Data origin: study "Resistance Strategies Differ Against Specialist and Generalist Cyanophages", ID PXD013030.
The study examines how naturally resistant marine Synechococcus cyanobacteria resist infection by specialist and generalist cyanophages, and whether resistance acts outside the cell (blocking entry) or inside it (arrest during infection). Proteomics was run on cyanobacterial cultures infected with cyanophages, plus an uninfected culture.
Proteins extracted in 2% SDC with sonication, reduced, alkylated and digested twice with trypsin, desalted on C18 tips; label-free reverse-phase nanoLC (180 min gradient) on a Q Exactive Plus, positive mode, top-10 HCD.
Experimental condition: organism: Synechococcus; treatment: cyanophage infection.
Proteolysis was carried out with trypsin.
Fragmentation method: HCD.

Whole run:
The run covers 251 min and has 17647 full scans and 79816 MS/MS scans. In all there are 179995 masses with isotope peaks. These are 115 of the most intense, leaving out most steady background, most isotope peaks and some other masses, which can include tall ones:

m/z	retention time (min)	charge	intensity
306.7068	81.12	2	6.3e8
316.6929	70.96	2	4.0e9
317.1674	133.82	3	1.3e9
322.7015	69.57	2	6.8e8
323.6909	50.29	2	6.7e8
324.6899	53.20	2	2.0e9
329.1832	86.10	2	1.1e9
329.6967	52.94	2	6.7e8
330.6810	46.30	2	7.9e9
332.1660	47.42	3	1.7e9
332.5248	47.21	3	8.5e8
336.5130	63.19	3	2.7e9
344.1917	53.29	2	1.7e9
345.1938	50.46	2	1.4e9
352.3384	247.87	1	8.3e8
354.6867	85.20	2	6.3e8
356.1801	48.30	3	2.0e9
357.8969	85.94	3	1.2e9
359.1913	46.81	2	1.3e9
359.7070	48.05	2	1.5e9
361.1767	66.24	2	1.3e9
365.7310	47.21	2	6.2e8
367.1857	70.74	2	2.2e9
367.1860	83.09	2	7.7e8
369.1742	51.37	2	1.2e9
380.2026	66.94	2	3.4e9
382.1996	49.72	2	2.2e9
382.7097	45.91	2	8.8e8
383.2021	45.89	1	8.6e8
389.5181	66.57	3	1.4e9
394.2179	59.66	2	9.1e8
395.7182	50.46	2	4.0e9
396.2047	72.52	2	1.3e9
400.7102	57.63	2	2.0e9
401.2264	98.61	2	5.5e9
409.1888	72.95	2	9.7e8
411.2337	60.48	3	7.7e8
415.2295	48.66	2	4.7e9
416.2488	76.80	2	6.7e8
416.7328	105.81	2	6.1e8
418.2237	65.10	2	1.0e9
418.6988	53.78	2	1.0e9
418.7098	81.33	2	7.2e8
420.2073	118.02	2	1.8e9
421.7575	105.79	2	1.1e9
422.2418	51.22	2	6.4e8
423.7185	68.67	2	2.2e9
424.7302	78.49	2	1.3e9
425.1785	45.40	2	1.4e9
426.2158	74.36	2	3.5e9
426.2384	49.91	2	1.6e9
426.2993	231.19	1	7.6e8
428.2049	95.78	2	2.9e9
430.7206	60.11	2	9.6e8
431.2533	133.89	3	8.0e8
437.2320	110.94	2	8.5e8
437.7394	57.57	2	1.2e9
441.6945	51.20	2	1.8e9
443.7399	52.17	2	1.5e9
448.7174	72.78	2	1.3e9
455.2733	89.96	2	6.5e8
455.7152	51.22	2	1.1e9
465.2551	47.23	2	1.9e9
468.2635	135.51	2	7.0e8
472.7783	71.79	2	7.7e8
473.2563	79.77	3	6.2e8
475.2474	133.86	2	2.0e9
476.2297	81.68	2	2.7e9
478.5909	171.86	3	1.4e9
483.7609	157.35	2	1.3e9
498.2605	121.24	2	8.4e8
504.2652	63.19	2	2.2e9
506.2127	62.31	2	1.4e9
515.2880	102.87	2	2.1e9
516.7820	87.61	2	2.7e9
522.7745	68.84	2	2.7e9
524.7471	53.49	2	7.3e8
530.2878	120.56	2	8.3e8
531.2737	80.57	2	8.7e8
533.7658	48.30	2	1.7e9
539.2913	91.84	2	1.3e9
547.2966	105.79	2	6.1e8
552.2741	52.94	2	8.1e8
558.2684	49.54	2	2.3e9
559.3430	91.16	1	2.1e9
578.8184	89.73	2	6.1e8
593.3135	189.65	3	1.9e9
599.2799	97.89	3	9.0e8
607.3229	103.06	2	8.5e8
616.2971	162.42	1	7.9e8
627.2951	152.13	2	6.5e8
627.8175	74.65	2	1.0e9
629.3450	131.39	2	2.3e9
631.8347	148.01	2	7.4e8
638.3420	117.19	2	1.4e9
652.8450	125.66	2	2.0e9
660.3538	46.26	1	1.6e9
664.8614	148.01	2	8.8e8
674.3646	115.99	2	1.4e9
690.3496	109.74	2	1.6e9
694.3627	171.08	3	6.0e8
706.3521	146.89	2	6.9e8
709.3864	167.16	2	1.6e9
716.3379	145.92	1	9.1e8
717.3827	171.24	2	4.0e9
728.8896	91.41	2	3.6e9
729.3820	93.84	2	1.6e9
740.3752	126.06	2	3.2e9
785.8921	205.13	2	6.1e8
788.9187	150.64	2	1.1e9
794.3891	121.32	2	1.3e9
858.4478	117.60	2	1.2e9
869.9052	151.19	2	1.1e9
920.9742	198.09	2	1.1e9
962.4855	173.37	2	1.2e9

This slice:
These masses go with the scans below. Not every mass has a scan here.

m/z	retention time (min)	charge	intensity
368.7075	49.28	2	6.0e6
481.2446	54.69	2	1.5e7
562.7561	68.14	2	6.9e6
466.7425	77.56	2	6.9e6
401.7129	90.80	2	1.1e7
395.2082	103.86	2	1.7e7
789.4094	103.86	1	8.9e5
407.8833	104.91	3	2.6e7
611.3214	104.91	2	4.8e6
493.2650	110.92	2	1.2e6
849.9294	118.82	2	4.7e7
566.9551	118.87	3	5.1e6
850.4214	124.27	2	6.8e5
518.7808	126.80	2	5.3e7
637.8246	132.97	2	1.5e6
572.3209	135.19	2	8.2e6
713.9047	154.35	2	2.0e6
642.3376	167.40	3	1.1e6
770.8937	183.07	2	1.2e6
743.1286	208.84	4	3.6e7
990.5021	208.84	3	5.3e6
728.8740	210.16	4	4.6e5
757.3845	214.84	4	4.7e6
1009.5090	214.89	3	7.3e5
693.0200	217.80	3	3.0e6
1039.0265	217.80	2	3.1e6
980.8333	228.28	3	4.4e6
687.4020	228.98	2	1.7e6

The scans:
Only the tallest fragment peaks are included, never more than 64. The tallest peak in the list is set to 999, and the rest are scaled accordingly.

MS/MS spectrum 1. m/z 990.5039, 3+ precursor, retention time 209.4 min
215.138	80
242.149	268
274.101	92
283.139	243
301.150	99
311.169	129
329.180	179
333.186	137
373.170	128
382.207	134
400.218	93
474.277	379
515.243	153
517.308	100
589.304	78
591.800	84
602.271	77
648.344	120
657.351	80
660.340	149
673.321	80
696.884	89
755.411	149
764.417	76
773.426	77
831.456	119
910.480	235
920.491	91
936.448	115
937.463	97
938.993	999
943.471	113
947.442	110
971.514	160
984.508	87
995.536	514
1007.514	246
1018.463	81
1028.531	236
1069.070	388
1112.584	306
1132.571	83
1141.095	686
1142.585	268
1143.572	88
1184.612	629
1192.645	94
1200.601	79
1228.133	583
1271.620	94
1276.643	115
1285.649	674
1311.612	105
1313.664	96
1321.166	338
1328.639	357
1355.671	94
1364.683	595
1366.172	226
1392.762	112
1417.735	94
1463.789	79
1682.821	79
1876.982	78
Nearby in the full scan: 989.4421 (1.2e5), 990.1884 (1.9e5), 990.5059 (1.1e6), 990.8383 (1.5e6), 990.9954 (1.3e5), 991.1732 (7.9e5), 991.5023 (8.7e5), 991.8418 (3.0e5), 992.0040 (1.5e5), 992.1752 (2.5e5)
Assignment: AAVSADSSGSFIGGGELASLK[Carbamidomethyl]SFIADGNKR (strong, 90%)
Ions assigned:
474.28	y(4)
589.30	y(5) +D
660.34	y(6) +A
773.43	y(7) +I
920.49	y(8) +F
1007.51	y(9) +S
1192.65	y(10) +K[Carbamidomethyl]
1392.76	y(12) +SL
696.88	y(12)^2+
1463.79	y(13) +A
910.48	y(17)^2+
1876.98	y(18) +G
938.99	y(18)^2+
995.54	y(19)^2+ +I
1069.07	y(20)^2+ +F
1112.58	y(21)^2+ +S
1141.10	y(22)^2+ +G
1184.61	y(23)^2+ +S
1228.13	y(24)^2+ +S
1285.65	y(25)^2+ +D
1321.17	y(26)^2+ +A
1364.68	y(27)^2+ +S
242.15	b(3) +AAV
329.18	b(4) +S
400.22	b(5) +A
515.24	b(6) +D
602.27	b(7) +S
755.41	y(7)-H2O
1132.57	y(22)-NH3^2+
1276.64	y(25)-H2O^2+
1355.67	y(27)-H2O^2+
311.17	b(4)-H2O
382.21	b(5)-H2O
984.51	parent-H2O^3+
274.10	internal-SAD
373.17	internal-VSAD

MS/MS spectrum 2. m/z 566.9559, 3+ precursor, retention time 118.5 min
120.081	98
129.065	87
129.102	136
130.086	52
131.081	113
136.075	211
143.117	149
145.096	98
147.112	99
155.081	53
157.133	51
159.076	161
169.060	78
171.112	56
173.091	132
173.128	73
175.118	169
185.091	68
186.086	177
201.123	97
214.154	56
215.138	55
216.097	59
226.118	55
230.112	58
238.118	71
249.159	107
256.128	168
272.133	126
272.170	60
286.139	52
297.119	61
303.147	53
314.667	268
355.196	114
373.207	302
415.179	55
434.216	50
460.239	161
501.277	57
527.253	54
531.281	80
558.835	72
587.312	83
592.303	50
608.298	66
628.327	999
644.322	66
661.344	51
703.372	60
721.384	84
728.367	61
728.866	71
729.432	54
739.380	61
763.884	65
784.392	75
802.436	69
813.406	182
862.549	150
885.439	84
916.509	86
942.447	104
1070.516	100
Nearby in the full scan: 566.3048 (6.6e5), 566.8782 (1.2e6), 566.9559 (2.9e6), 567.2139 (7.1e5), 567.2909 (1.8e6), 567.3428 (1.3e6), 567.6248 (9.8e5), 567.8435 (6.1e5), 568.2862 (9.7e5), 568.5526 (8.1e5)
Assignment: ATTVVDGLEGQPASPEK (very strong, 99%)
Ions assigned:
147.11	y(1) +K
460.24	y(4) +SPE
628.33	y(6) +PA
314.67	y(6)^2+
813.41	y(8) +GQ
942.45	y(9) +E
763.88	y(15)^2+
173.09	b(2) +AT
373.21	b(4) +TV
644.32	b(7) +VDG
129.10	y(1)-H2O
130.09	y(1)-NH3
155.08	b(2)-H2O
256.13	b(3)-H2O
355.20	b(4)-H2O
145.10	a(2)
131.08	internal-AS-CO
143.12	internal-GL-CO
159.08	internal-AS
171.11	internal-GL
173.13	internal-TV-CO
185.09	internal-SP
186.09	internal-GQ
201.12	internal-TV
226.12	internal-QP
286.14	internal-DGL
415.18	internal-DGLE

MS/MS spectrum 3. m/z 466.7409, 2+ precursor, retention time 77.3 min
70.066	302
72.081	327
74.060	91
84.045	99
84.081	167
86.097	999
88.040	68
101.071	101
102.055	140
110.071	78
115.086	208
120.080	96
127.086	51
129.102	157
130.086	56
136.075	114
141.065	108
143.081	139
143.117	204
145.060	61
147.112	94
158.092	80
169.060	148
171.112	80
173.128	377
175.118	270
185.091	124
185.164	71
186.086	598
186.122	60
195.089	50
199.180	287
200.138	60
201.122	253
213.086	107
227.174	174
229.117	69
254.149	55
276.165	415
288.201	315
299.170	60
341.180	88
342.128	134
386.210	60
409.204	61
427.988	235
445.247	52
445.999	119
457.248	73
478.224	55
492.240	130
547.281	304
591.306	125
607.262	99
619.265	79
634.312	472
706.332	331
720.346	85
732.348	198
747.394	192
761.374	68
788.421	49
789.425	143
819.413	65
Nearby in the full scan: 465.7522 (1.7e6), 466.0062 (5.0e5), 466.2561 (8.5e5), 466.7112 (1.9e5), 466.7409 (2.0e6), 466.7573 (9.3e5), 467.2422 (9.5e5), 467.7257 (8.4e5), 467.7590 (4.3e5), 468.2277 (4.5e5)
Assignment: ANLSGSDLR (very strong, 99%)
Ions assigned:
175.12	y(1) +R
288.20	y(2) +L
547.28	y(5) +GSD
634.31	y(6) +S
747.39	y(7) +L
186.09	b(2) +AN
299.17	b(3) +L
169.06	b(2)-NH3
158.09	a(2)
86.10	immonium L/I
88.04	immonium D

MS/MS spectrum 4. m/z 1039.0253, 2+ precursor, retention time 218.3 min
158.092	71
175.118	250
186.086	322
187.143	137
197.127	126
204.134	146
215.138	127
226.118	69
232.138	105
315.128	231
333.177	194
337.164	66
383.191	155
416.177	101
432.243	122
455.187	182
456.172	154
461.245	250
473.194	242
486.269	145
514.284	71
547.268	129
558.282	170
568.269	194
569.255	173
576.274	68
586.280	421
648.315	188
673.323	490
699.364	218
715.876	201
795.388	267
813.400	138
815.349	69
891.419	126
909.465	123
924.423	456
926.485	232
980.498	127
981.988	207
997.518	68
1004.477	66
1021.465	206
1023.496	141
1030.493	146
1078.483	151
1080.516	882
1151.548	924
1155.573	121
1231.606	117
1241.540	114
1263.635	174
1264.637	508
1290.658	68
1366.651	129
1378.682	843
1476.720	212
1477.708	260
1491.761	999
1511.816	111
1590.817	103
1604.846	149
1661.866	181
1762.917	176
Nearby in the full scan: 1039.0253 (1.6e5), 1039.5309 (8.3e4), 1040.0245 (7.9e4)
Assignment: NAETGIINLAGVEFTDVEGK (very strong, 99%)
Ions assigned:
204.13	y(2) +GK
333.18	y(3) +E
432.24	y(4) +V
547.27	y(5) +D
648.32	y(6) +T
795.39	y(7) +F
924.42	y(8) +E
1023.50	y(9) +V
1080.52	y(10) +G
1151.55	y(11) +A
576.27	y(11)^2+
1264.64	y(12) +L
1378.68	y(13) +N
1491.76	y(14) +I
1604.85	y(15) +I
1661.87	y(16) +G
1762.92	y(17) +T
981.99	y(19)^2+ +AE
186.09	b(2) +NA
315.13	b(3) +E
416.18	b(4) +T
473.19	b(5) +G
586.28	b(6) +I
699.36	b(7) +I
813.40	b(8) +N
926.49	b(9) +L
997.52	b(10) +A
455.19	b(5)-H2O
456.17	b(5)-NH3
568.27	b(6)-H2O
569.26	b(6)-NH3
909.47	b(9)-NH3
980.50	b(10)-NH3
158.09	a(2)
558.28	a(6)
1030.49	parent-NH3^2+

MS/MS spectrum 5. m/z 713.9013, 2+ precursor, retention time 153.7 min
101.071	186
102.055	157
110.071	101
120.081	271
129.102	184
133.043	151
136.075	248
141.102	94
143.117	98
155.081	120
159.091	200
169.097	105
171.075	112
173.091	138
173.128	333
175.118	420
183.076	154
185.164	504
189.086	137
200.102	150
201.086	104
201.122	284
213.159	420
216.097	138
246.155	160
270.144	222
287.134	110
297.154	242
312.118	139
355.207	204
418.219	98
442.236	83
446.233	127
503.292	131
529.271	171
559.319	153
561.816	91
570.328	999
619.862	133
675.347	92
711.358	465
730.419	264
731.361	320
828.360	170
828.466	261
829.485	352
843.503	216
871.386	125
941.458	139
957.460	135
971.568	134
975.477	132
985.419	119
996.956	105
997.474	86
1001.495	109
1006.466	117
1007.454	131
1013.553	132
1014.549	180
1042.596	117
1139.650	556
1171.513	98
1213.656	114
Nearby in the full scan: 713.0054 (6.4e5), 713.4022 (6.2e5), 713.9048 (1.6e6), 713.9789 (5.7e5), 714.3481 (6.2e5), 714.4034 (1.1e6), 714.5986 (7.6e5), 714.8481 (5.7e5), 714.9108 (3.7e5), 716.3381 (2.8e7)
Assignment: TSVPAQINLASVAR (very strong, 99%)
Ions assigned:
175.12	y(1) +R
246.16	y(2) +A
503.29	y(5) +ASV
730.42	y(7) +NL
843.50	y(8) +I
971.57	y(9) +Q
1042.60	y(10) +A
1139.65	y(11) +P
570.33	y(11)^2+
619.86	y(12)^2+ +V
189.09	b(2) +TS
561.82	y(11)-NH3^2+
171.08	b(2)-H2O
270.14	b(3)-H2O
297.15	internal-PAQ
101.07	immonium Q

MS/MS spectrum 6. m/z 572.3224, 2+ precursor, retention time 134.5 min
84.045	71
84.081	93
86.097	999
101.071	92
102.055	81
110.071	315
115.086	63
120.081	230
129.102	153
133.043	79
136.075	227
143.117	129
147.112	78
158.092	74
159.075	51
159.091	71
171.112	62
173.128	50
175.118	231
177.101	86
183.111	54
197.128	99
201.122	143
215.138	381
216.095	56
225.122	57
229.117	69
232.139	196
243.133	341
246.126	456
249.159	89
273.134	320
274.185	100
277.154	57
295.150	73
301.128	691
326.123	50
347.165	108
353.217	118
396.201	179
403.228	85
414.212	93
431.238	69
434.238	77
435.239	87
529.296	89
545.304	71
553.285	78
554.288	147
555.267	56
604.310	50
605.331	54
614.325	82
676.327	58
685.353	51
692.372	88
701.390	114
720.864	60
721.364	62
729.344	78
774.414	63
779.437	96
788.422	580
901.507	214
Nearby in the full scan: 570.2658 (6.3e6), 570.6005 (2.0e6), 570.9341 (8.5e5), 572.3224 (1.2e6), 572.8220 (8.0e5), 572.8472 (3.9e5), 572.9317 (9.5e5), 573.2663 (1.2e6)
Assignment: ELISQGLEVR (very strong, 99%)
Ions assigned:
175.12	y(1) +R
274.19	y(2) +V
403.23	y(3) +E
701.39	y(6) +QGL
788.42	y(7) +S
901.51	y(8) +I
243.13	b(2) +EL
158.09	y(1)-NH3
225.12	b(2)-H2O
102.06	a(1)
215.14	a(2)
84.05	immonium E-H2O
86.10	immonium L/I
101.07	immonium Q

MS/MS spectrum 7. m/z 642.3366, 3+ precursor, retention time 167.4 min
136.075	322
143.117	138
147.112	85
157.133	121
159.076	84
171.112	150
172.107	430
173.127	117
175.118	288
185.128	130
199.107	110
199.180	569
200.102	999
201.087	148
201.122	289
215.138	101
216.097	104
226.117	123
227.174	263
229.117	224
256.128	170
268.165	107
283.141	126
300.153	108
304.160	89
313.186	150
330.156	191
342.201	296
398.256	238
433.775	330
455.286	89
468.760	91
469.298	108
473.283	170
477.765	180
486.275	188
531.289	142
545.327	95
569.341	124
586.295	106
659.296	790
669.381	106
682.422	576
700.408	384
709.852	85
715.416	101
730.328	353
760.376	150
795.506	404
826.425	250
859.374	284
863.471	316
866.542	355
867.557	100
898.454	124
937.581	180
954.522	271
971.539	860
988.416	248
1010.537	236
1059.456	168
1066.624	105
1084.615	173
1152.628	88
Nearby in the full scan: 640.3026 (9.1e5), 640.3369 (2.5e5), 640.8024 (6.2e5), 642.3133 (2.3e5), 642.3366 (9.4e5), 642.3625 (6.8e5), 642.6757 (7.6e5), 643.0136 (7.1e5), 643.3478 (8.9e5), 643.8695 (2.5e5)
Assignment: RVELALLAAEEAPEEER (very strong, 99%)
Ions assigned:
175.12	y(1) +R
304.16	y(2) +E
659.30	y(5) +PEE
330.16	y(5)^2+
730.33	y(6) +A
859.37	y(7) +E
988.42	y(8) +E
1059.46	y(9) +A
569.34	b(5)
682.42	b(6) +L
795.51	b(7) +L
398.26	b(7)^2+
866.54	b(8) +A
433.78	b(8)^2+
937.58	b(9) +A
469.30	b(9)^2+
1066.62	b(10) +E
342.20	internal-VEL

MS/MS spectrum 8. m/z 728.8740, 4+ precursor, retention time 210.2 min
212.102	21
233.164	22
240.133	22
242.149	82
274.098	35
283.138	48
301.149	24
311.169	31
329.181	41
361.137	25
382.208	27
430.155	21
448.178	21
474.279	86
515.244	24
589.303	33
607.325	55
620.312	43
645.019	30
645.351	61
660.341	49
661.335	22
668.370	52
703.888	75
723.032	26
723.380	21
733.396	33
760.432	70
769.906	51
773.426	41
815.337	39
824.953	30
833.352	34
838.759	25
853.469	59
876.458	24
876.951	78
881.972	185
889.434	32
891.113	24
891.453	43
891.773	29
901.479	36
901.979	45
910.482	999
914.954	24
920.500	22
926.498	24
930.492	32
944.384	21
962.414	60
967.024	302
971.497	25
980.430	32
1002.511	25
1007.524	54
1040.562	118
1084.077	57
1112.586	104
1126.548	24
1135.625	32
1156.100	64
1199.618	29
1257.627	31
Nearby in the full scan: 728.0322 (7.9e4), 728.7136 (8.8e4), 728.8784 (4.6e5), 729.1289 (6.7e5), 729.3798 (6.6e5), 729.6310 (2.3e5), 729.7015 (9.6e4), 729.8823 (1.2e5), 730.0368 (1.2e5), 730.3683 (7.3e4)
Compared with scan 1, the neutral mass is about 57.02 Da lighter. The peaks in common include scan 1's b(4), b(6), y(4), y(5), y(6), y(7), y(8) and y(9). Shifted by that mass, divided by the ion's charge: that scan's y(10) to 1135.63, y(12)^2+ to 668.37, y(17)^2+ to 881.97, y(18)^2+ to 910.48, y(19)^2+ to 967.02.
Assignment: AAVSADSSGSFIGGGELASLKSFIADGNKR (very strong, 99%)
Ions assigned:
474.28	y(4)
589.30	y(5) +D
660.34	y(6) +A
773.43	y(7) +I
920.50	y(8) +F
1007.52	y(9) +S
1135.63	y(10) +K
668.37	y(12)^2+ +SL
703.89	y(13)^2+ +A
760.43	y(14)^2+ +L
824.95	y(15)^2+ +E
853.47	y(16)^2+ +G
881.97	y(17)^2+ +G
910.48	y(18)^2+ +G
607.33	y(18)^3+
967.02	y(19)^2+ +I
645.02	y(19)^3+
1040.56	y(20)^2+ +F
1084.08	y(21)^2+ +S
1112.59	y(22)^2+ +G
1156.10	y(23)^2+ +S
1199.62	y(24)^2+ +S
891.11	y(27)^3+ +SAD
242.15	b(3) +AAV
329.18	b(4) +S
515.24	b(6) +AD
980.43	b(11)
901.48	y(18)-H2O^2+
901.98	y(18)-NH3^2+
311.17	b(4)-H2O
382.21	b(5)-H2O
962.41	b(11)-H2O
971.50	parent^3+
361.14	internal-SADS
645.35	y(19)^3+ isotope
891.45	y(27)^3+ isotope

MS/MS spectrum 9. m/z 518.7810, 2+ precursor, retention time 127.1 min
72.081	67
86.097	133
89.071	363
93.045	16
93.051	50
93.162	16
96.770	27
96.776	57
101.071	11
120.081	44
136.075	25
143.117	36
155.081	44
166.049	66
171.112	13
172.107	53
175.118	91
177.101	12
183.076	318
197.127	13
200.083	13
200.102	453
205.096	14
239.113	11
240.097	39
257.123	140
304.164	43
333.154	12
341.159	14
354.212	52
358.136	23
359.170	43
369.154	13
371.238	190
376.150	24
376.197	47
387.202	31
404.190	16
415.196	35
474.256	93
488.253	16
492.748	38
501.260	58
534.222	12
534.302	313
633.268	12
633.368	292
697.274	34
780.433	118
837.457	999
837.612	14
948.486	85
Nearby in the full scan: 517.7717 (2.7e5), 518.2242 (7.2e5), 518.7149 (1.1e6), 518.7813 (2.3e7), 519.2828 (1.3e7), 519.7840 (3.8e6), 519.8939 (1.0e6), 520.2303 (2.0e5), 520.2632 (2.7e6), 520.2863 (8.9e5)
Assignment: AQGFVYPVR (very strong, 99%)
Ions assigned:
175.12	y(1) +R
371.24	y(3) +PV
534.30	y(4) +Y
633.37	y(5) +V
780.43	y(6) +F
837.46	y(7) +G
200.10	b(2) +AQ
257.12	b(3) +G
404.19	b(4) +F
354.21	y(3)-NH3
948.49	y(8)-NH3
183.08	b(2)-NH3
239.11	b(3)-H2O
240.10	b(3)-NH3
172.11	a(2)
376.20	a(4)
177.10	internal-GF-CO
197.13	internal-PV
205.10	internal-GF
304.16	internal-GFV
333.15	internal-QGF
72.08	immonium V
101.07	immonium Q
120.08	immonium F
136.08	immonium Y

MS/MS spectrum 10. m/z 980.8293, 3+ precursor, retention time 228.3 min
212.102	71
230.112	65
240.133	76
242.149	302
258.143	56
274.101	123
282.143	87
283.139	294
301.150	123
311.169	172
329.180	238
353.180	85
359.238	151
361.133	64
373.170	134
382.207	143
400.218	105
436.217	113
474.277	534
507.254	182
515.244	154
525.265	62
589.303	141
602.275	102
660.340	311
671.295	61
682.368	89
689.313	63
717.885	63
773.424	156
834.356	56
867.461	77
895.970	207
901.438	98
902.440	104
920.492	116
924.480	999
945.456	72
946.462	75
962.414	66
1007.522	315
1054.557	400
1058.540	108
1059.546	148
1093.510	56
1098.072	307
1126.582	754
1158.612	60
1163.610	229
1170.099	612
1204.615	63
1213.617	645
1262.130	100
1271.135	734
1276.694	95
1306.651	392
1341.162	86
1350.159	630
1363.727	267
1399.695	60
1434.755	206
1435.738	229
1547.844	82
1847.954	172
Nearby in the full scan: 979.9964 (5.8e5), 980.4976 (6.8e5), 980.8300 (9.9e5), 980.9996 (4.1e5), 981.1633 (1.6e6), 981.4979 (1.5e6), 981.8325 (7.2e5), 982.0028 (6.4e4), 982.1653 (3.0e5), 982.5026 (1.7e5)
Relative to scan 8, the neutral mass is about 28.00 Da heavier. Recurring here: scan 8's b(4), b(6), y(4), y(5), y(6), y(7), y(8) and y(9). Shifted by that mass, divided by the ion's charge: that scan's y(10) to 1163.61, y(12)^2+ to 682.37, y(13)^2+ to 717.89, y(16)^2+ to 867.46, y(17)^2+ to 895.97.
Assignment: AAVSADSSGSFIGGGELASLK[Formyl]SFIADGNKR (strong, 85%)
Ions assigned:
474.28	y(4)
589.30	y(5) +D
660.34	y(6) +A
773.42	y(7) +I
920.49	y(8) +F
1007.52	y(9) +S
1163.61	y(10) +K[Formyl]
1276.69	y(11) +L
1363.73	y(12) +S
682.37	y(12)^2+
1434.76	y(13) +A
717.89	y(13)^2+
1547.84	y(14) +L
867.46	y(16)^2+ +GE
895.97	y(17)^2+ +G
1847.95	y(18) +G
924.48	y(18)^2+
1054.56	y(20)^2+ +FI
1098.07	y(21)^2+ +S
1126.58	y(22)^2+ +G
1170.10	y(23)^2+ +S
1213.62	y(24)^2+ +S
1271.14	y(25)^2+ +D
1306.65	y(26)^2+ +A
1350.16	y(27)^2+ +S
1399.70	y(28)^2+ +V
242.15	b(3) +AAV
329.18	b(4) +S
400.22	b(5) +A
515.24	b(6) +D
602.28	b(7) +S
689.31	b(8) +S
1093.51	b(12)
1204.62	y(24)-H2O^2+
1262.13	y(25)-H2O^2+
1341.16	y(27)-H2O^2+
311.17	b(4)-H2O
382.21	b(5)-H2O
671.30	b(8)-H2O
962.41	b(11)-H2O
240.13	internal-AVS-H2O
258.14	internal-AVS
274.10	internal-SAD
361.13	internal-SADS
373.17	internal-VSAD

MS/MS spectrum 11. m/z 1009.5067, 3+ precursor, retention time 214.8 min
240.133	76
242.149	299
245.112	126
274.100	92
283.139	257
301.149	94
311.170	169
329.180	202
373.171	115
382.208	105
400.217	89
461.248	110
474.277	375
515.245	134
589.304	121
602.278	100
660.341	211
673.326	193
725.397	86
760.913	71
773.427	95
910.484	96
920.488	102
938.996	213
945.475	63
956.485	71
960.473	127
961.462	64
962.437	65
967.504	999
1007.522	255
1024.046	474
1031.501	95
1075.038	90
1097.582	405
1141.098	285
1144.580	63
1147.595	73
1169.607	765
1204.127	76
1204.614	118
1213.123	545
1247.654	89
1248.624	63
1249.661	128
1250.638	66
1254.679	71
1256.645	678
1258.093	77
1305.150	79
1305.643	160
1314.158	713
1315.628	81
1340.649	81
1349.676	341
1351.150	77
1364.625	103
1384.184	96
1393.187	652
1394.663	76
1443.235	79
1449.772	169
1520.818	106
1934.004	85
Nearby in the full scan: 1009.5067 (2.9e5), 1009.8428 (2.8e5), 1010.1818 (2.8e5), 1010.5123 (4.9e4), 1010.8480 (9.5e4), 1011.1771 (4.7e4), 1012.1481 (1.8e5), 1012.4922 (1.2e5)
Compared with scan 1, the neutral mass is about 57.01 Da heavier. Shared peaks include that scan's b(6), b(7), y(4), y(5), y(6), y(7), y(8) and y(9). Moved by the same mass, divided by the ion's charge: that scan's y(10) to 1249.66, y(12) to 1449.77, y(12)^2+ to 725.40, y(13) to 1520.82, y(17)^2+ to 939.00.
Assignment: AAVSADSSGSFIGGGELASLK[Glutaryl]SFIADGNKR (strong, 90%)
Ions assigned:
474.28	y(4)
589.30	y(5) +D
660.34	y(6) +A
773.43	y(7) +I
920.49	y(8) +F
1007.52	y(9) +S
1249.66	y(10) +K[Glutaryl]
1449.77	y(12) +SL
725.40	y(12)^2+
1520.82	y(13) +A
760.91	y(13)^2+
910.48	y(16)^2+ +GEL
939.00	y(17)^2+ +G
1934.00	y(18) +G
967.50	y(18)^2+
1024.05	y(19)^2+ +I
1097.58	y(20)^2+ +F
1141.10	y(21)^2+ +S
1169.61	y(22)^2+ +G
1213.12	y(23)^2+ +S
1256.65	y(24)^2+ +S
1314.16	y(25)^2+ +D
1349.68	y(26)^2+ +A
1393.19	y(27)^2+ +S
242.15	b(3) +AAV
329.18	b(4) +S
400.22	b(5) +A
515.25	b(6) +D
602.28	b(7) +S
1305.64	b(27)^2+
1204.13	y(23)-H2O^2+
1204.61	y(23)-NH3^2+
1247.65	y(24)-H2O^2+
1305.15	y(25)-H2O^2+
1340.65	y(26)-H2O^2+
1384.18	y(27)-H2O^2+
311.17	b(4)-H2O
382.21	b(5)-H2O
962.44	b(11)-H2O
373.17	internal-VSAD

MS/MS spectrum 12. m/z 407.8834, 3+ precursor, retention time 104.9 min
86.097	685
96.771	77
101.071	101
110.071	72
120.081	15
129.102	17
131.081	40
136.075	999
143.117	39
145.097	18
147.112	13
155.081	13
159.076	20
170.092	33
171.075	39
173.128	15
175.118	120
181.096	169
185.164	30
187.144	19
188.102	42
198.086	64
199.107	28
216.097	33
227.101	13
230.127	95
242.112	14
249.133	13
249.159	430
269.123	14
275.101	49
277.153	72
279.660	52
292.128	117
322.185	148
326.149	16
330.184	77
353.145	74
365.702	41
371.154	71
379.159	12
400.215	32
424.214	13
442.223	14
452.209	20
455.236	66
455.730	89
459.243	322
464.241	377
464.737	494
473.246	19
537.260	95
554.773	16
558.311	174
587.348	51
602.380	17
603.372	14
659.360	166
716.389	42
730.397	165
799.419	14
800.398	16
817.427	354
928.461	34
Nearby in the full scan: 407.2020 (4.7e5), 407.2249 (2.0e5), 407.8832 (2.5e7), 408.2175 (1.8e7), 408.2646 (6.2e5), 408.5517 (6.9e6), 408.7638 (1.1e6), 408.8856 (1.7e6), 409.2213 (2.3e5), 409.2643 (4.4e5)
Assignment: LYQSATVHFR (very strong, 99%)
Ions assigned:
175.12	y(1) +R
322.19	y(2) +F
459.24	y(3) +H
230.13	y(3)^2+
558.31	y(4) +V
279.66	y(4)^2+
659.36	y(5) +T
330.18	y(5)^2+
730.40	y(6) +A
365.70	y(6)^2+
817.43	y(7) +S
473.25	y(8)^2+ +Q
554.77	y(9)^2+ +Y
277.15	b(2) +LY
799.42	y(7)-H2O
800.40	y(7)-NH3
400.22	y(7)-H2O^2+
928.46	y(8)-NH3
464.24	y(8)-H2O^2+
464.74	y(8)-NH3^2+
249.16	a(2)
131.08	internal-SA-CO
159.08	internal-SA
188.10	internal-QS-CO
198.09	internal-QS-H2O
216.10	internal-QS
292.13	internal-YQ
379.16	internal-YQS
86.10	immonium L/I
101.07	immonium Q
110.07	immonium H
120.08	immonium F
136.08	immonium Y

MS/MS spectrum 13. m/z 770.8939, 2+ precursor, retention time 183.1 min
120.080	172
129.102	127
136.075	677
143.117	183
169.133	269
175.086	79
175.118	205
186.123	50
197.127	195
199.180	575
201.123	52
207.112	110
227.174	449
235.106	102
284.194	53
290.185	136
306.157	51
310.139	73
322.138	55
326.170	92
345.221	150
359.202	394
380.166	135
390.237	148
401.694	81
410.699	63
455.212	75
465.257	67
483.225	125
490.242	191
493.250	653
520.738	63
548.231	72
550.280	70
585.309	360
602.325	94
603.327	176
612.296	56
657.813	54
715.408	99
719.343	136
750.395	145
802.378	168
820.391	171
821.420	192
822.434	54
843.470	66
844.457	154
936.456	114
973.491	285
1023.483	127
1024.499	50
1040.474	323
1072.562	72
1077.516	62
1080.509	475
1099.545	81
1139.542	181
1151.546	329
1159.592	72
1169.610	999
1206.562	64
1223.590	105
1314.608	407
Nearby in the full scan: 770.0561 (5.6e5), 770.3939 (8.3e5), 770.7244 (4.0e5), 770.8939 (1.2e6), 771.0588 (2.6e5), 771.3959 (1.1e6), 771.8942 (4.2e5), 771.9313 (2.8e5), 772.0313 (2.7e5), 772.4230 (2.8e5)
Assignment: LIYAGSDAFLMPSR (very strong, 99%)
Ions assigned:
175.12	y(1) +R
359.20	y(3) +PS
490.24	y(4) +M
603.33	y(5) +L
750.40	y(6) +F
936.46	y(8) +DA
1023.48	y(9) +S
1080.51	y(10) +G
1151.55	y(11) +A
1314.61	y(12) +Y
657.81	y(12)^2+
227.17	b(2) +LI
390.24	b(3) +Y
585.31	y(5)-H2O
199.18	a(2)
207.11	internal-YA-CO
235.11	internal-YA
120.08	immonium F
136.08	immonium Y

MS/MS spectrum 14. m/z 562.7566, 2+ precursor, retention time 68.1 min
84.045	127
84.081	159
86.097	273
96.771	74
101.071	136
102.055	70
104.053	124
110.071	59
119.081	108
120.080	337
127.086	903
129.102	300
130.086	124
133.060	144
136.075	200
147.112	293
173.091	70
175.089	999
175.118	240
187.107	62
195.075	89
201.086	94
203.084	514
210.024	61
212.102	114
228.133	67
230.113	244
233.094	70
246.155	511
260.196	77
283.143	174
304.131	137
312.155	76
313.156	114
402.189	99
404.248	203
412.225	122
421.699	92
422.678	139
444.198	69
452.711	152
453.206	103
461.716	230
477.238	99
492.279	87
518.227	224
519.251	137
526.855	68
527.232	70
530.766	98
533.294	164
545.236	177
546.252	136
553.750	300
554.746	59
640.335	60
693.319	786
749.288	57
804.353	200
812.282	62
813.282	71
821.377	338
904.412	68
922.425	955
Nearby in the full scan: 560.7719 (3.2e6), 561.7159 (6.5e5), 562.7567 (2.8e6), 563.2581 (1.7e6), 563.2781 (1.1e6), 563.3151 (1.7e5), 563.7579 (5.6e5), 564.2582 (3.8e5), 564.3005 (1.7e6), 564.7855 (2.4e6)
Assignment: AMTQC[Carbamidomethyl]EGSLK (very strong, 99%)
Ions assigned:
147.11	y(1) +K
260.20	y(2) +L
404.25	y(4) +GS
533.29	y(5) +E
693.32	y(6) +C[Carbamidomethyl]
821.38	y(7) +Q
922.43	y(8) +T
461.72	y(8)^2+
527.23	y(9)^2+ +M
203.08	b(2) +AM
304.13	b(3) +T
129.10	y(1)-H2O
130.09	y(1)-NH3
804.35	y(7)-NH3
402.19	y(7)-H2O^2+
904.41	y(8)-H2O
452.71	y(8)-H2O^2+
453.21	y(8)-NH3^2+
518.23	y(9)-H2O^2+
175.09	a(2)
553.75	parent-H2O^2+
212.10	internal-TQ-H2O
230.11	internal-TQ
233.09	internal-MT
84.05	immonium E-H2O
84.08	immonium K-NH3
86.10	immonium L/I
101.07	immonium Q
102.06	immonium E
104.05	immonium M

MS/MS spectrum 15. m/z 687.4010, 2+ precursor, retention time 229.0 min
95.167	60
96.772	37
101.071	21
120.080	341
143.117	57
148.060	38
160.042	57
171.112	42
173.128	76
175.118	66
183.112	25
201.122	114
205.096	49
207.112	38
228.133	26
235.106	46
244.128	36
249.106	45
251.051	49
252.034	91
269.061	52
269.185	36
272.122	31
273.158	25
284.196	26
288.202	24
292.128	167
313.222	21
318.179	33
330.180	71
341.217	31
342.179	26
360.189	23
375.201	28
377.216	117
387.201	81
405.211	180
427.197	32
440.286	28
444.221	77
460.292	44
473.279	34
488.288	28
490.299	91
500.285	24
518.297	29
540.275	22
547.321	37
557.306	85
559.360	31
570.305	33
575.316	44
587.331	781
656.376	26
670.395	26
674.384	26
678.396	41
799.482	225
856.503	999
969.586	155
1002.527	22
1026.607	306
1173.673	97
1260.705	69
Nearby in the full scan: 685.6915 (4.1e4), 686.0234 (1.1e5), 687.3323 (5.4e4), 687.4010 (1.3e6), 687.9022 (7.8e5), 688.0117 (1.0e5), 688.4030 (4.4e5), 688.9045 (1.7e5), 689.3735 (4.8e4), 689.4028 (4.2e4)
Assignment: ISFGLGLVPAMLR (very strong, 99%)
Ions assigned:
175.12	y(1) +R
288.20	y(2) +L
587.33	y(5) +PAM
799.48	y(7) +LV
856.50	y(8) +G
969.59	y(9) +L
1026.61	y(10) +G
1173.67	y(11) +F
1260.71	y(12) +S
201.12	b(2) +IS
405.21	b(4) +FG
518.30	b(5) +L
575.32	b(6) +G
570.31	y(5)-NH3
183.11	b(2)-H2O
330.18	b(3)-H2O
387.20	b(4)-H2O
500.29	b(5)-H2O
557.31	b(6)-H2O
670.40	b(7)-H2O
173.13	a(2)
377.22	a(4)
490.30	a(5)
547.32	a(6)
678.40	parent-H2O^2+
143.12	internal-GL-CO
171.11	internal-GL
205.10	internal-FG
207.11	internal-SF-CO
228.13	internal-GLG
235.11	internal-SF
284.20	internal-LGL
292.13	internal-SFG
318.18	internal-FGL
341.22	internal-GLGL
375.20	internal-FGLG
120.08	immonium F

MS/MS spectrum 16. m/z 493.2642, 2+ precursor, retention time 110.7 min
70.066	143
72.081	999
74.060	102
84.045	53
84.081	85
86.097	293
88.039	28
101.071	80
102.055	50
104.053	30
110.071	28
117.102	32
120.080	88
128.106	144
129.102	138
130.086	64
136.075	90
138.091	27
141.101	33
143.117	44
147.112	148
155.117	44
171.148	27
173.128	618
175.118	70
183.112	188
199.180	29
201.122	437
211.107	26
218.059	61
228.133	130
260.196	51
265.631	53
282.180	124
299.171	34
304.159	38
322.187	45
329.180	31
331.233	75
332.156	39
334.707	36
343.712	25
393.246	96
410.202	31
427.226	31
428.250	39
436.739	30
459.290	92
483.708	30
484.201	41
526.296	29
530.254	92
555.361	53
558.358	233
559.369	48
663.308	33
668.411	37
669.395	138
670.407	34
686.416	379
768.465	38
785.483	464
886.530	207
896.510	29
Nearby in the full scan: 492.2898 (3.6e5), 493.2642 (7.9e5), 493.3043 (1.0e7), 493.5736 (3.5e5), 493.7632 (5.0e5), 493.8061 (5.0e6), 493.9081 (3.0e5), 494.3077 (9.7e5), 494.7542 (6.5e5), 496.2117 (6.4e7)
Assignment: GC[Carbamidomethyl]VNPIGIR (strong, 90%)
Ions assigned:
175.12	y(1) +R
555.36	y(5)
669.40	y(6) +N
768.47	y(7) +V
218.06	b(2) +GC[Carbamidomethyl]
70.07	immonium P
72.08	immonium V
86.10	immonium L/I
Another precursor seems to contribute: VTVQVQALK/2 at m/z 493.30, with y(1) 147.11, b(2) 201.12, y(2) 260.20, y(3) 331.23, b(4) 428.25, y(4) 459.29, y(5) 558.36, y(6) 686.42, y(7) 785.48, y(8) 886.53

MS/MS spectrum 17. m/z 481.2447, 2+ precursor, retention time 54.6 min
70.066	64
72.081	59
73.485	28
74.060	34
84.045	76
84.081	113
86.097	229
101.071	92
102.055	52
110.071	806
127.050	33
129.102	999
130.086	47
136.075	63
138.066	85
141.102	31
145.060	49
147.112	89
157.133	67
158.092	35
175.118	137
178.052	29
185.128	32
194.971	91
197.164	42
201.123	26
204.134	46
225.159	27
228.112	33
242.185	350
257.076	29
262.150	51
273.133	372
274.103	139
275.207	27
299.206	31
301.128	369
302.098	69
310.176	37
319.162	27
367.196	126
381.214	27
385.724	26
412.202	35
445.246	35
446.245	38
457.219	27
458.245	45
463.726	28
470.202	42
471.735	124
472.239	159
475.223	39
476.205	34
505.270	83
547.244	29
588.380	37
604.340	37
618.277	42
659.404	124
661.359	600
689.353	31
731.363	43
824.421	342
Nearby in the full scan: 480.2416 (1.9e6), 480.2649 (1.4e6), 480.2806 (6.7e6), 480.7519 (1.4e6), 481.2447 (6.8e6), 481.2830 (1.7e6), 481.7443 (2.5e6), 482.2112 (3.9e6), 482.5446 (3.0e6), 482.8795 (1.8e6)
Assignment: HYGVTASAR (very strong, 99%)
Ions assigned:
175.12	y(1) +R
505.27	y(5)
604.34	y(6) +V
661.36	y(7) +G
824.42	y(8) +Y
301.13	b(2) +HY
457.22	b(4) +GV
158.09	y(1)-NH3
273.13	a(2)
472.24	parent-H2O^2+
201.12	internal-VT
72.08	immonium V
74.06	immonium T
110.07	immonium H
136.08	immonium Y

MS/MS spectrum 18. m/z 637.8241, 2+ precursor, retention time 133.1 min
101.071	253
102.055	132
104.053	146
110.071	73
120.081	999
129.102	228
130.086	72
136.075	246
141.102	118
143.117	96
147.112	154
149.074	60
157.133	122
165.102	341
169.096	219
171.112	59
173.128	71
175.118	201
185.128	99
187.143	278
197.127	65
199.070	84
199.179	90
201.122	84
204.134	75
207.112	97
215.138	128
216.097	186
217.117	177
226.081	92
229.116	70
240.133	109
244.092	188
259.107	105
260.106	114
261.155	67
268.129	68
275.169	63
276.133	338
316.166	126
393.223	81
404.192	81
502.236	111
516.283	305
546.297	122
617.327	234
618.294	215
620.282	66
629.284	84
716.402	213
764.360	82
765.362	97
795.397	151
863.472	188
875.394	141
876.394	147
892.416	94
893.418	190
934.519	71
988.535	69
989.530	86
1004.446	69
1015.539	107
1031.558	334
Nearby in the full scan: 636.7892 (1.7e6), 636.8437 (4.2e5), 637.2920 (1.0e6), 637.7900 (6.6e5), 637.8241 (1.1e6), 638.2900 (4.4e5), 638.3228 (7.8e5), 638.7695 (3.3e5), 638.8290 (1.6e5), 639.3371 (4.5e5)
Assignment: NEPAFVASVANR (very strong, 99%)
Ions assigned:
175.12	y(1) +R
546.30	y(5)
716.40	y(7) +VA
863.47	y(8) +F
1031.56	y(10) +PA
516.28	y(10)^2+
244.09	b(2) +NE
226.08	b(2)-H2O
216.10	a(2)
316.17	internal-PAF
102.06	immonium E
120.08	immonium F

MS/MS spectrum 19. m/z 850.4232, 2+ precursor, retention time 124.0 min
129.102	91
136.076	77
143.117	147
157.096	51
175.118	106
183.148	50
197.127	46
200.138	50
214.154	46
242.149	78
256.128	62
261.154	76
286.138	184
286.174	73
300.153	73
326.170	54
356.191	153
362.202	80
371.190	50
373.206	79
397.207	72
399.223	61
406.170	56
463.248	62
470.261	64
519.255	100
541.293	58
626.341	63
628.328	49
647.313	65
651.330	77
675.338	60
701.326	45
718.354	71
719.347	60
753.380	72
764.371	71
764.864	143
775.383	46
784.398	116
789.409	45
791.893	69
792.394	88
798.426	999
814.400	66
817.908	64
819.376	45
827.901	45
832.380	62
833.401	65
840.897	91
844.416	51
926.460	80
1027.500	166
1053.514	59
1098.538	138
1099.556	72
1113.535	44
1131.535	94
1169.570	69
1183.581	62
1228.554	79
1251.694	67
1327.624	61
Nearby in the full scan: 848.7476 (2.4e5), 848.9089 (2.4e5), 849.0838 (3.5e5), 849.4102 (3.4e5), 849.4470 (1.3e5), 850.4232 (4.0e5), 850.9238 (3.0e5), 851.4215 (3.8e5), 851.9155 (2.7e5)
Compared with scan 2, the neutral mass is about 0.99 Da heavier. Shared peaks include that scan's b(4) and y(6). Shifted by that mass, divided by the ion's charge: scan 2's y(8) to 814.40, y(15)^2+ to 764.37.
Assignment: ATTVVDGLEGQ[Deamidated]PASPEK (strong, 85%)
Ions assigned:
628.33	y(6)
814.40	y(8) +GQ[Deamidated]
1113.54	y(11) +GLE
1228.55	y(12) +D
764.37	y(15)^2+ +TVV
373.21	b(4)
1169.57	b(12)
1327.62	b(14) +AS
129.10	y(1)-H2O
256.13	b(3)-H2O

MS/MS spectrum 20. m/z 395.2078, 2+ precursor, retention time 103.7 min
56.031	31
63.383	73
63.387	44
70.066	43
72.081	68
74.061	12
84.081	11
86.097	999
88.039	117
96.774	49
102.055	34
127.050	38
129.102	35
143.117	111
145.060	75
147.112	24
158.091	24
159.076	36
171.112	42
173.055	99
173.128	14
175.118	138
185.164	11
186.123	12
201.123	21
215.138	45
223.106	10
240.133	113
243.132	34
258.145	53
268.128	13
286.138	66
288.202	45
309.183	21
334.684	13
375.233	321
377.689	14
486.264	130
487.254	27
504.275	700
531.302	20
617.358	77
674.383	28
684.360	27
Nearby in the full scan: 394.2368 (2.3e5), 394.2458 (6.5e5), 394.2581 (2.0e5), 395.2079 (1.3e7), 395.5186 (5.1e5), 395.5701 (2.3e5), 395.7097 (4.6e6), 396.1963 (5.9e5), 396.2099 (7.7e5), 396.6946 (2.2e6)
Assignment: DGLESLR (very strong, 99%)
Ions assigned:
175.12	y(1) +R
288.20	y(2) +L
375.23	y(3) +S
504.28	y(4) +E
617.36	y(5) +L
309.18	y(5)^2+
674.38	y(6) +G
173.06	b(2) +DG
286.14	b(3) +L
158.09	y(1)-NH3
486.26	y(4)-H2O
487.25	y(4)-NH3
268.13	b(3)-H2O
88.04	a(1)
145.06	a(2)
258.15	a(3)
143.12	internal-GL-CO
171.11	internal-GL
173.13	internal-SL-CO
201.12	internal-SL
215.14	internal-LE-CO
243.13	internal-LE
86.10	immonium L/I
102.06	immonium E

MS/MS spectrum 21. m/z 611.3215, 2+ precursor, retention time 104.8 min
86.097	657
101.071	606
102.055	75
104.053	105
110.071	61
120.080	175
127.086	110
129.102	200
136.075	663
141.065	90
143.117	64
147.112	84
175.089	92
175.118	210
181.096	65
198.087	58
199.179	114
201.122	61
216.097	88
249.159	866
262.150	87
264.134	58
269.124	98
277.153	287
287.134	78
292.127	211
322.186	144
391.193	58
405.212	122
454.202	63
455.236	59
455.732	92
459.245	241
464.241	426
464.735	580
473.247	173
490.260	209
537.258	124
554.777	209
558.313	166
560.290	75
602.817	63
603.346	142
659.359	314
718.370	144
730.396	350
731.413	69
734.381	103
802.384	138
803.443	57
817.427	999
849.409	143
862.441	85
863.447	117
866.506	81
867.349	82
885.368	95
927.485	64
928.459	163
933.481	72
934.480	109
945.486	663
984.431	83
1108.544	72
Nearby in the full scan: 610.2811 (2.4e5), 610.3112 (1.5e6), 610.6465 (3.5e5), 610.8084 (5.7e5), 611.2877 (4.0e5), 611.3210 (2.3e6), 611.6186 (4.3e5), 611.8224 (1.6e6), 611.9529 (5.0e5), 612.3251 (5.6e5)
Same neutral mass as scan 12, at another charge and at about the same time. The peaks in common include scan 12's y(2), y(3), y(4), y(5), y(6), y(7), y(8)^2+ and y(9)^2+.
Assignment: LYQSATVHFR (very strong, 99%)
Ions assigned:
175.12	y(1) +R
322.19	y(2) +F
459.25	y(3) +H
558.31	y(4) +V
659.36	y(5) +T
730.40	y(6) +A
817.43	y(7) +S
945.49	y(8) +Q
473.25	y(8)^2+
1108.54	y(9) +Y
554.78	y(9)^2+
277.15	b(2) +LY
405.21	b(3) +Q
928.46	y(8)-NH3
464.24	y(8)-H2O^2+
464.74	y(8)-NH3^2+
249.16	a(2)
198.09	internal-QS-H2O
201.12	internal-TV
216.10	internal-QS
264.13	internal-YQ-CO
269.12	internal-QSA-H2O
287.13	internal-QSA
292.13	internal-YQ
86.10	immonium L/I
101.07	immonium Q
110.07	immonium H
120.08	immonium F
136.08	immonium Y

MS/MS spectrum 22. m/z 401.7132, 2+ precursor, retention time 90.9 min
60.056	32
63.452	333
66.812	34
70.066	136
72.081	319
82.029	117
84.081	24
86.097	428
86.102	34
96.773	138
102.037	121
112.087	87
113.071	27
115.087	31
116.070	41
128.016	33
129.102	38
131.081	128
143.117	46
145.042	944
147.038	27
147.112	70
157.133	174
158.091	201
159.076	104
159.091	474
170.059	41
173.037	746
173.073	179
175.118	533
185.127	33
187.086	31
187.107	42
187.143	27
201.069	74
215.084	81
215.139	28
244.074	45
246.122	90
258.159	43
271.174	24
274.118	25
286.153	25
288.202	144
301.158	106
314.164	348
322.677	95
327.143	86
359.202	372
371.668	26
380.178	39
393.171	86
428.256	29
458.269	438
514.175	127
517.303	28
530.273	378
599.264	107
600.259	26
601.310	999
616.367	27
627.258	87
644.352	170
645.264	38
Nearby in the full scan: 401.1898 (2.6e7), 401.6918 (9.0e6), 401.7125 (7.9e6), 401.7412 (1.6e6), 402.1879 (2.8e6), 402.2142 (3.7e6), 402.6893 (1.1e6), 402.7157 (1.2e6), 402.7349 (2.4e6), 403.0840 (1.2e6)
Assignment: ASWVSPR (strong, 85%)
Ions assigned:
175.12	y(1) +R
359.20	y(3) +SP
458.27	y(4) +V
644.35	y(5) +W
322.68	y(5)^2+
159.08	b(2) +AS
158.09	y(1)-NH3
314.16	y(5)-NH3^2+
327.14	b(3)-H2O
131.08	a(2)
70.07	immonium P
72.08	immonium V
112.09	immonium R-NH3
159.09	immonium W

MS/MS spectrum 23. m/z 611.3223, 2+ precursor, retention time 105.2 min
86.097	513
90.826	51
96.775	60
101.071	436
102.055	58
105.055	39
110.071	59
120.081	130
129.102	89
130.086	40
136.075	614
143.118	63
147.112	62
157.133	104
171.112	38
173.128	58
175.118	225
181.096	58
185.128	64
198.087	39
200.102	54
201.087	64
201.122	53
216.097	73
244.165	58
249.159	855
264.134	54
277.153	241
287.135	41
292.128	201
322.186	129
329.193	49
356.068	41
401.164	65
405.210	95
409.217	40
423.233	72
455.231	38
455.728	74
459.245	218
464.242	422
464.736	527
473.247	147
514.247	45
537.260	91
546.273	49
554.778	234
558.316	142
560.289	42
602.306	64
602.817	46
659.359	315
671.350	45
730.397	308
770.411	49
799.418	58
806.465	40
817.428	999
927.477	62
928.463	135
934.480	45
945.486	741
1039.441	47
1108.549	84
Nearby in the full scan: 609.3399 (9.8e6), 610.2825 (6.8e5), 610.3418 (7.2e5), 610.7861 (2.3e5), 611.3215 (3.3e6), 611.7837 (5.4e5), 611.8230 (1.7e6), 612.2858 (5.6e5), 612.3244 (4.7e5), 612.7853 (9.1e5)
Same precursor as scan 21 and at about the same time. The peaks in common include that scan's y(4), y(5), y(6), y(7), y(8), y(8)^2+, y(9) and y(9)^2+.
Assignment: LYQSATVHFR (very strong, 99%)
Ions assigned:
175.12	y(1) +R
322.19	y(2) +F
459.25	y(3) +H
558.32	y(4) +V
659.36	y(5) +T
730.40	y(6) +A
817.43	y(7) +S
409.22	y(7)^2+
945.49	y(8) +Q
473.25	y(8)^2+
1108.55	y(9) +Y
554.78	y(9)^2+
277.15	b(2) +LY
405.21	b(3) +Q
799.42	y(7)-H2O
927.48	y(8)-H2O
928.46	y(8)-NH3
464.24	y(8)-H2O^2+
464.74	y(8)-NH3^2+
249.16	a(2)
173.13	internal-TV-CO
198.09	internal-QS-H2O
201.12	internal-TV
216.10	internal-QS
264.13	internal-YQ-CO
287.14	internal-QSA
292.13	internal-YQ
86.10	immonium L/I
101.07	immonium Q
110.07	immonium H
120.08	immonium F
136.08	immonium Y

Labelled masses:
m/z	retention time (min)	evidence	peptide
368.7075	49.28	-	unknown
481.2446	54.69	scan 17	HYGVTASAR
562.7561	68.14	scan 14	AMTQC[Carbamidomethyl]EGSLK
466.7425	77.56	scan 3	ANLSGSDLR
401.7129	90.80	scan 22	ASWVSPR
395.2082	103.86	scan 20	DGLESLR
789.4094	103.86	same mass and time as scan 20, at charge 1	DGLESLR
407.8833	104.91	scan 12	LYQSATVHFR
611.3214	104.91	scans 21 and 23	LYQSATVHFR
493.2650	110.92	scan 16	GC[Carbamidomethyl]VNPIGIR
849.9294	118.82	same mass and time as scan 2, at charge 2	ATTVVDGLEGQPASPEK
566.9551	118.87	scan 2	ATTVVDGLEGQPASPEK
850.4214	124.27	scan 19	ATTVVDGLEGQ[Deamidated]PASPEK
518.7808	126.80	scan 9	AQGFVYPVR
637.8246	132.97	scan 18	NEPAFVASVANR
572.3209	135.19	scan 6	ELISQGLEVR
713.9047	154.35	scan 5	TSVPAQINLASVAR
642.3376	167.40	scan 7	RVELALLAAEEAPEEER
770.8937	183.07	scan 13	LIYAGSDAFLMPSR
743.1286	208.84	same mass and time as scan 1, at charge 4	AAVSADSSGSFIGGGELASLK[Carbamidomethyl]SFIADGNKR
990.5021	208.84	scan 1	AAVSADSSGSFIGGGELASLK[Carbamidomethyl]SFIADGNKR
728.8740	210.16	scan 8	AAVSADSSGSFIGGGELASLKSFIADGNKR
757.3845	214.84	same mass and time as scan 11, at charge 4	AAVSADSSGSFIGGGELASLK[Glutaryl]SFIADGNKR
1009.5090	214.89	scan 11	AAVSADSSGSFIGGGELASLK[Glutaryl]SFIADGNKR
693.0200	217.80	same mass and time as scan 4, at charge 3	NAETGIINLAGVEFTDVEGK
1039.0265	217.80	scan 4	NAETGIINLAGVEFTDVEGK
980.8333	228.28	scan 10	AAVSADSSGSFIGGGELASLK[Formyl]SFIADGNKR
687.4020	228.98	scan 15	ISFGLGLVPAMLR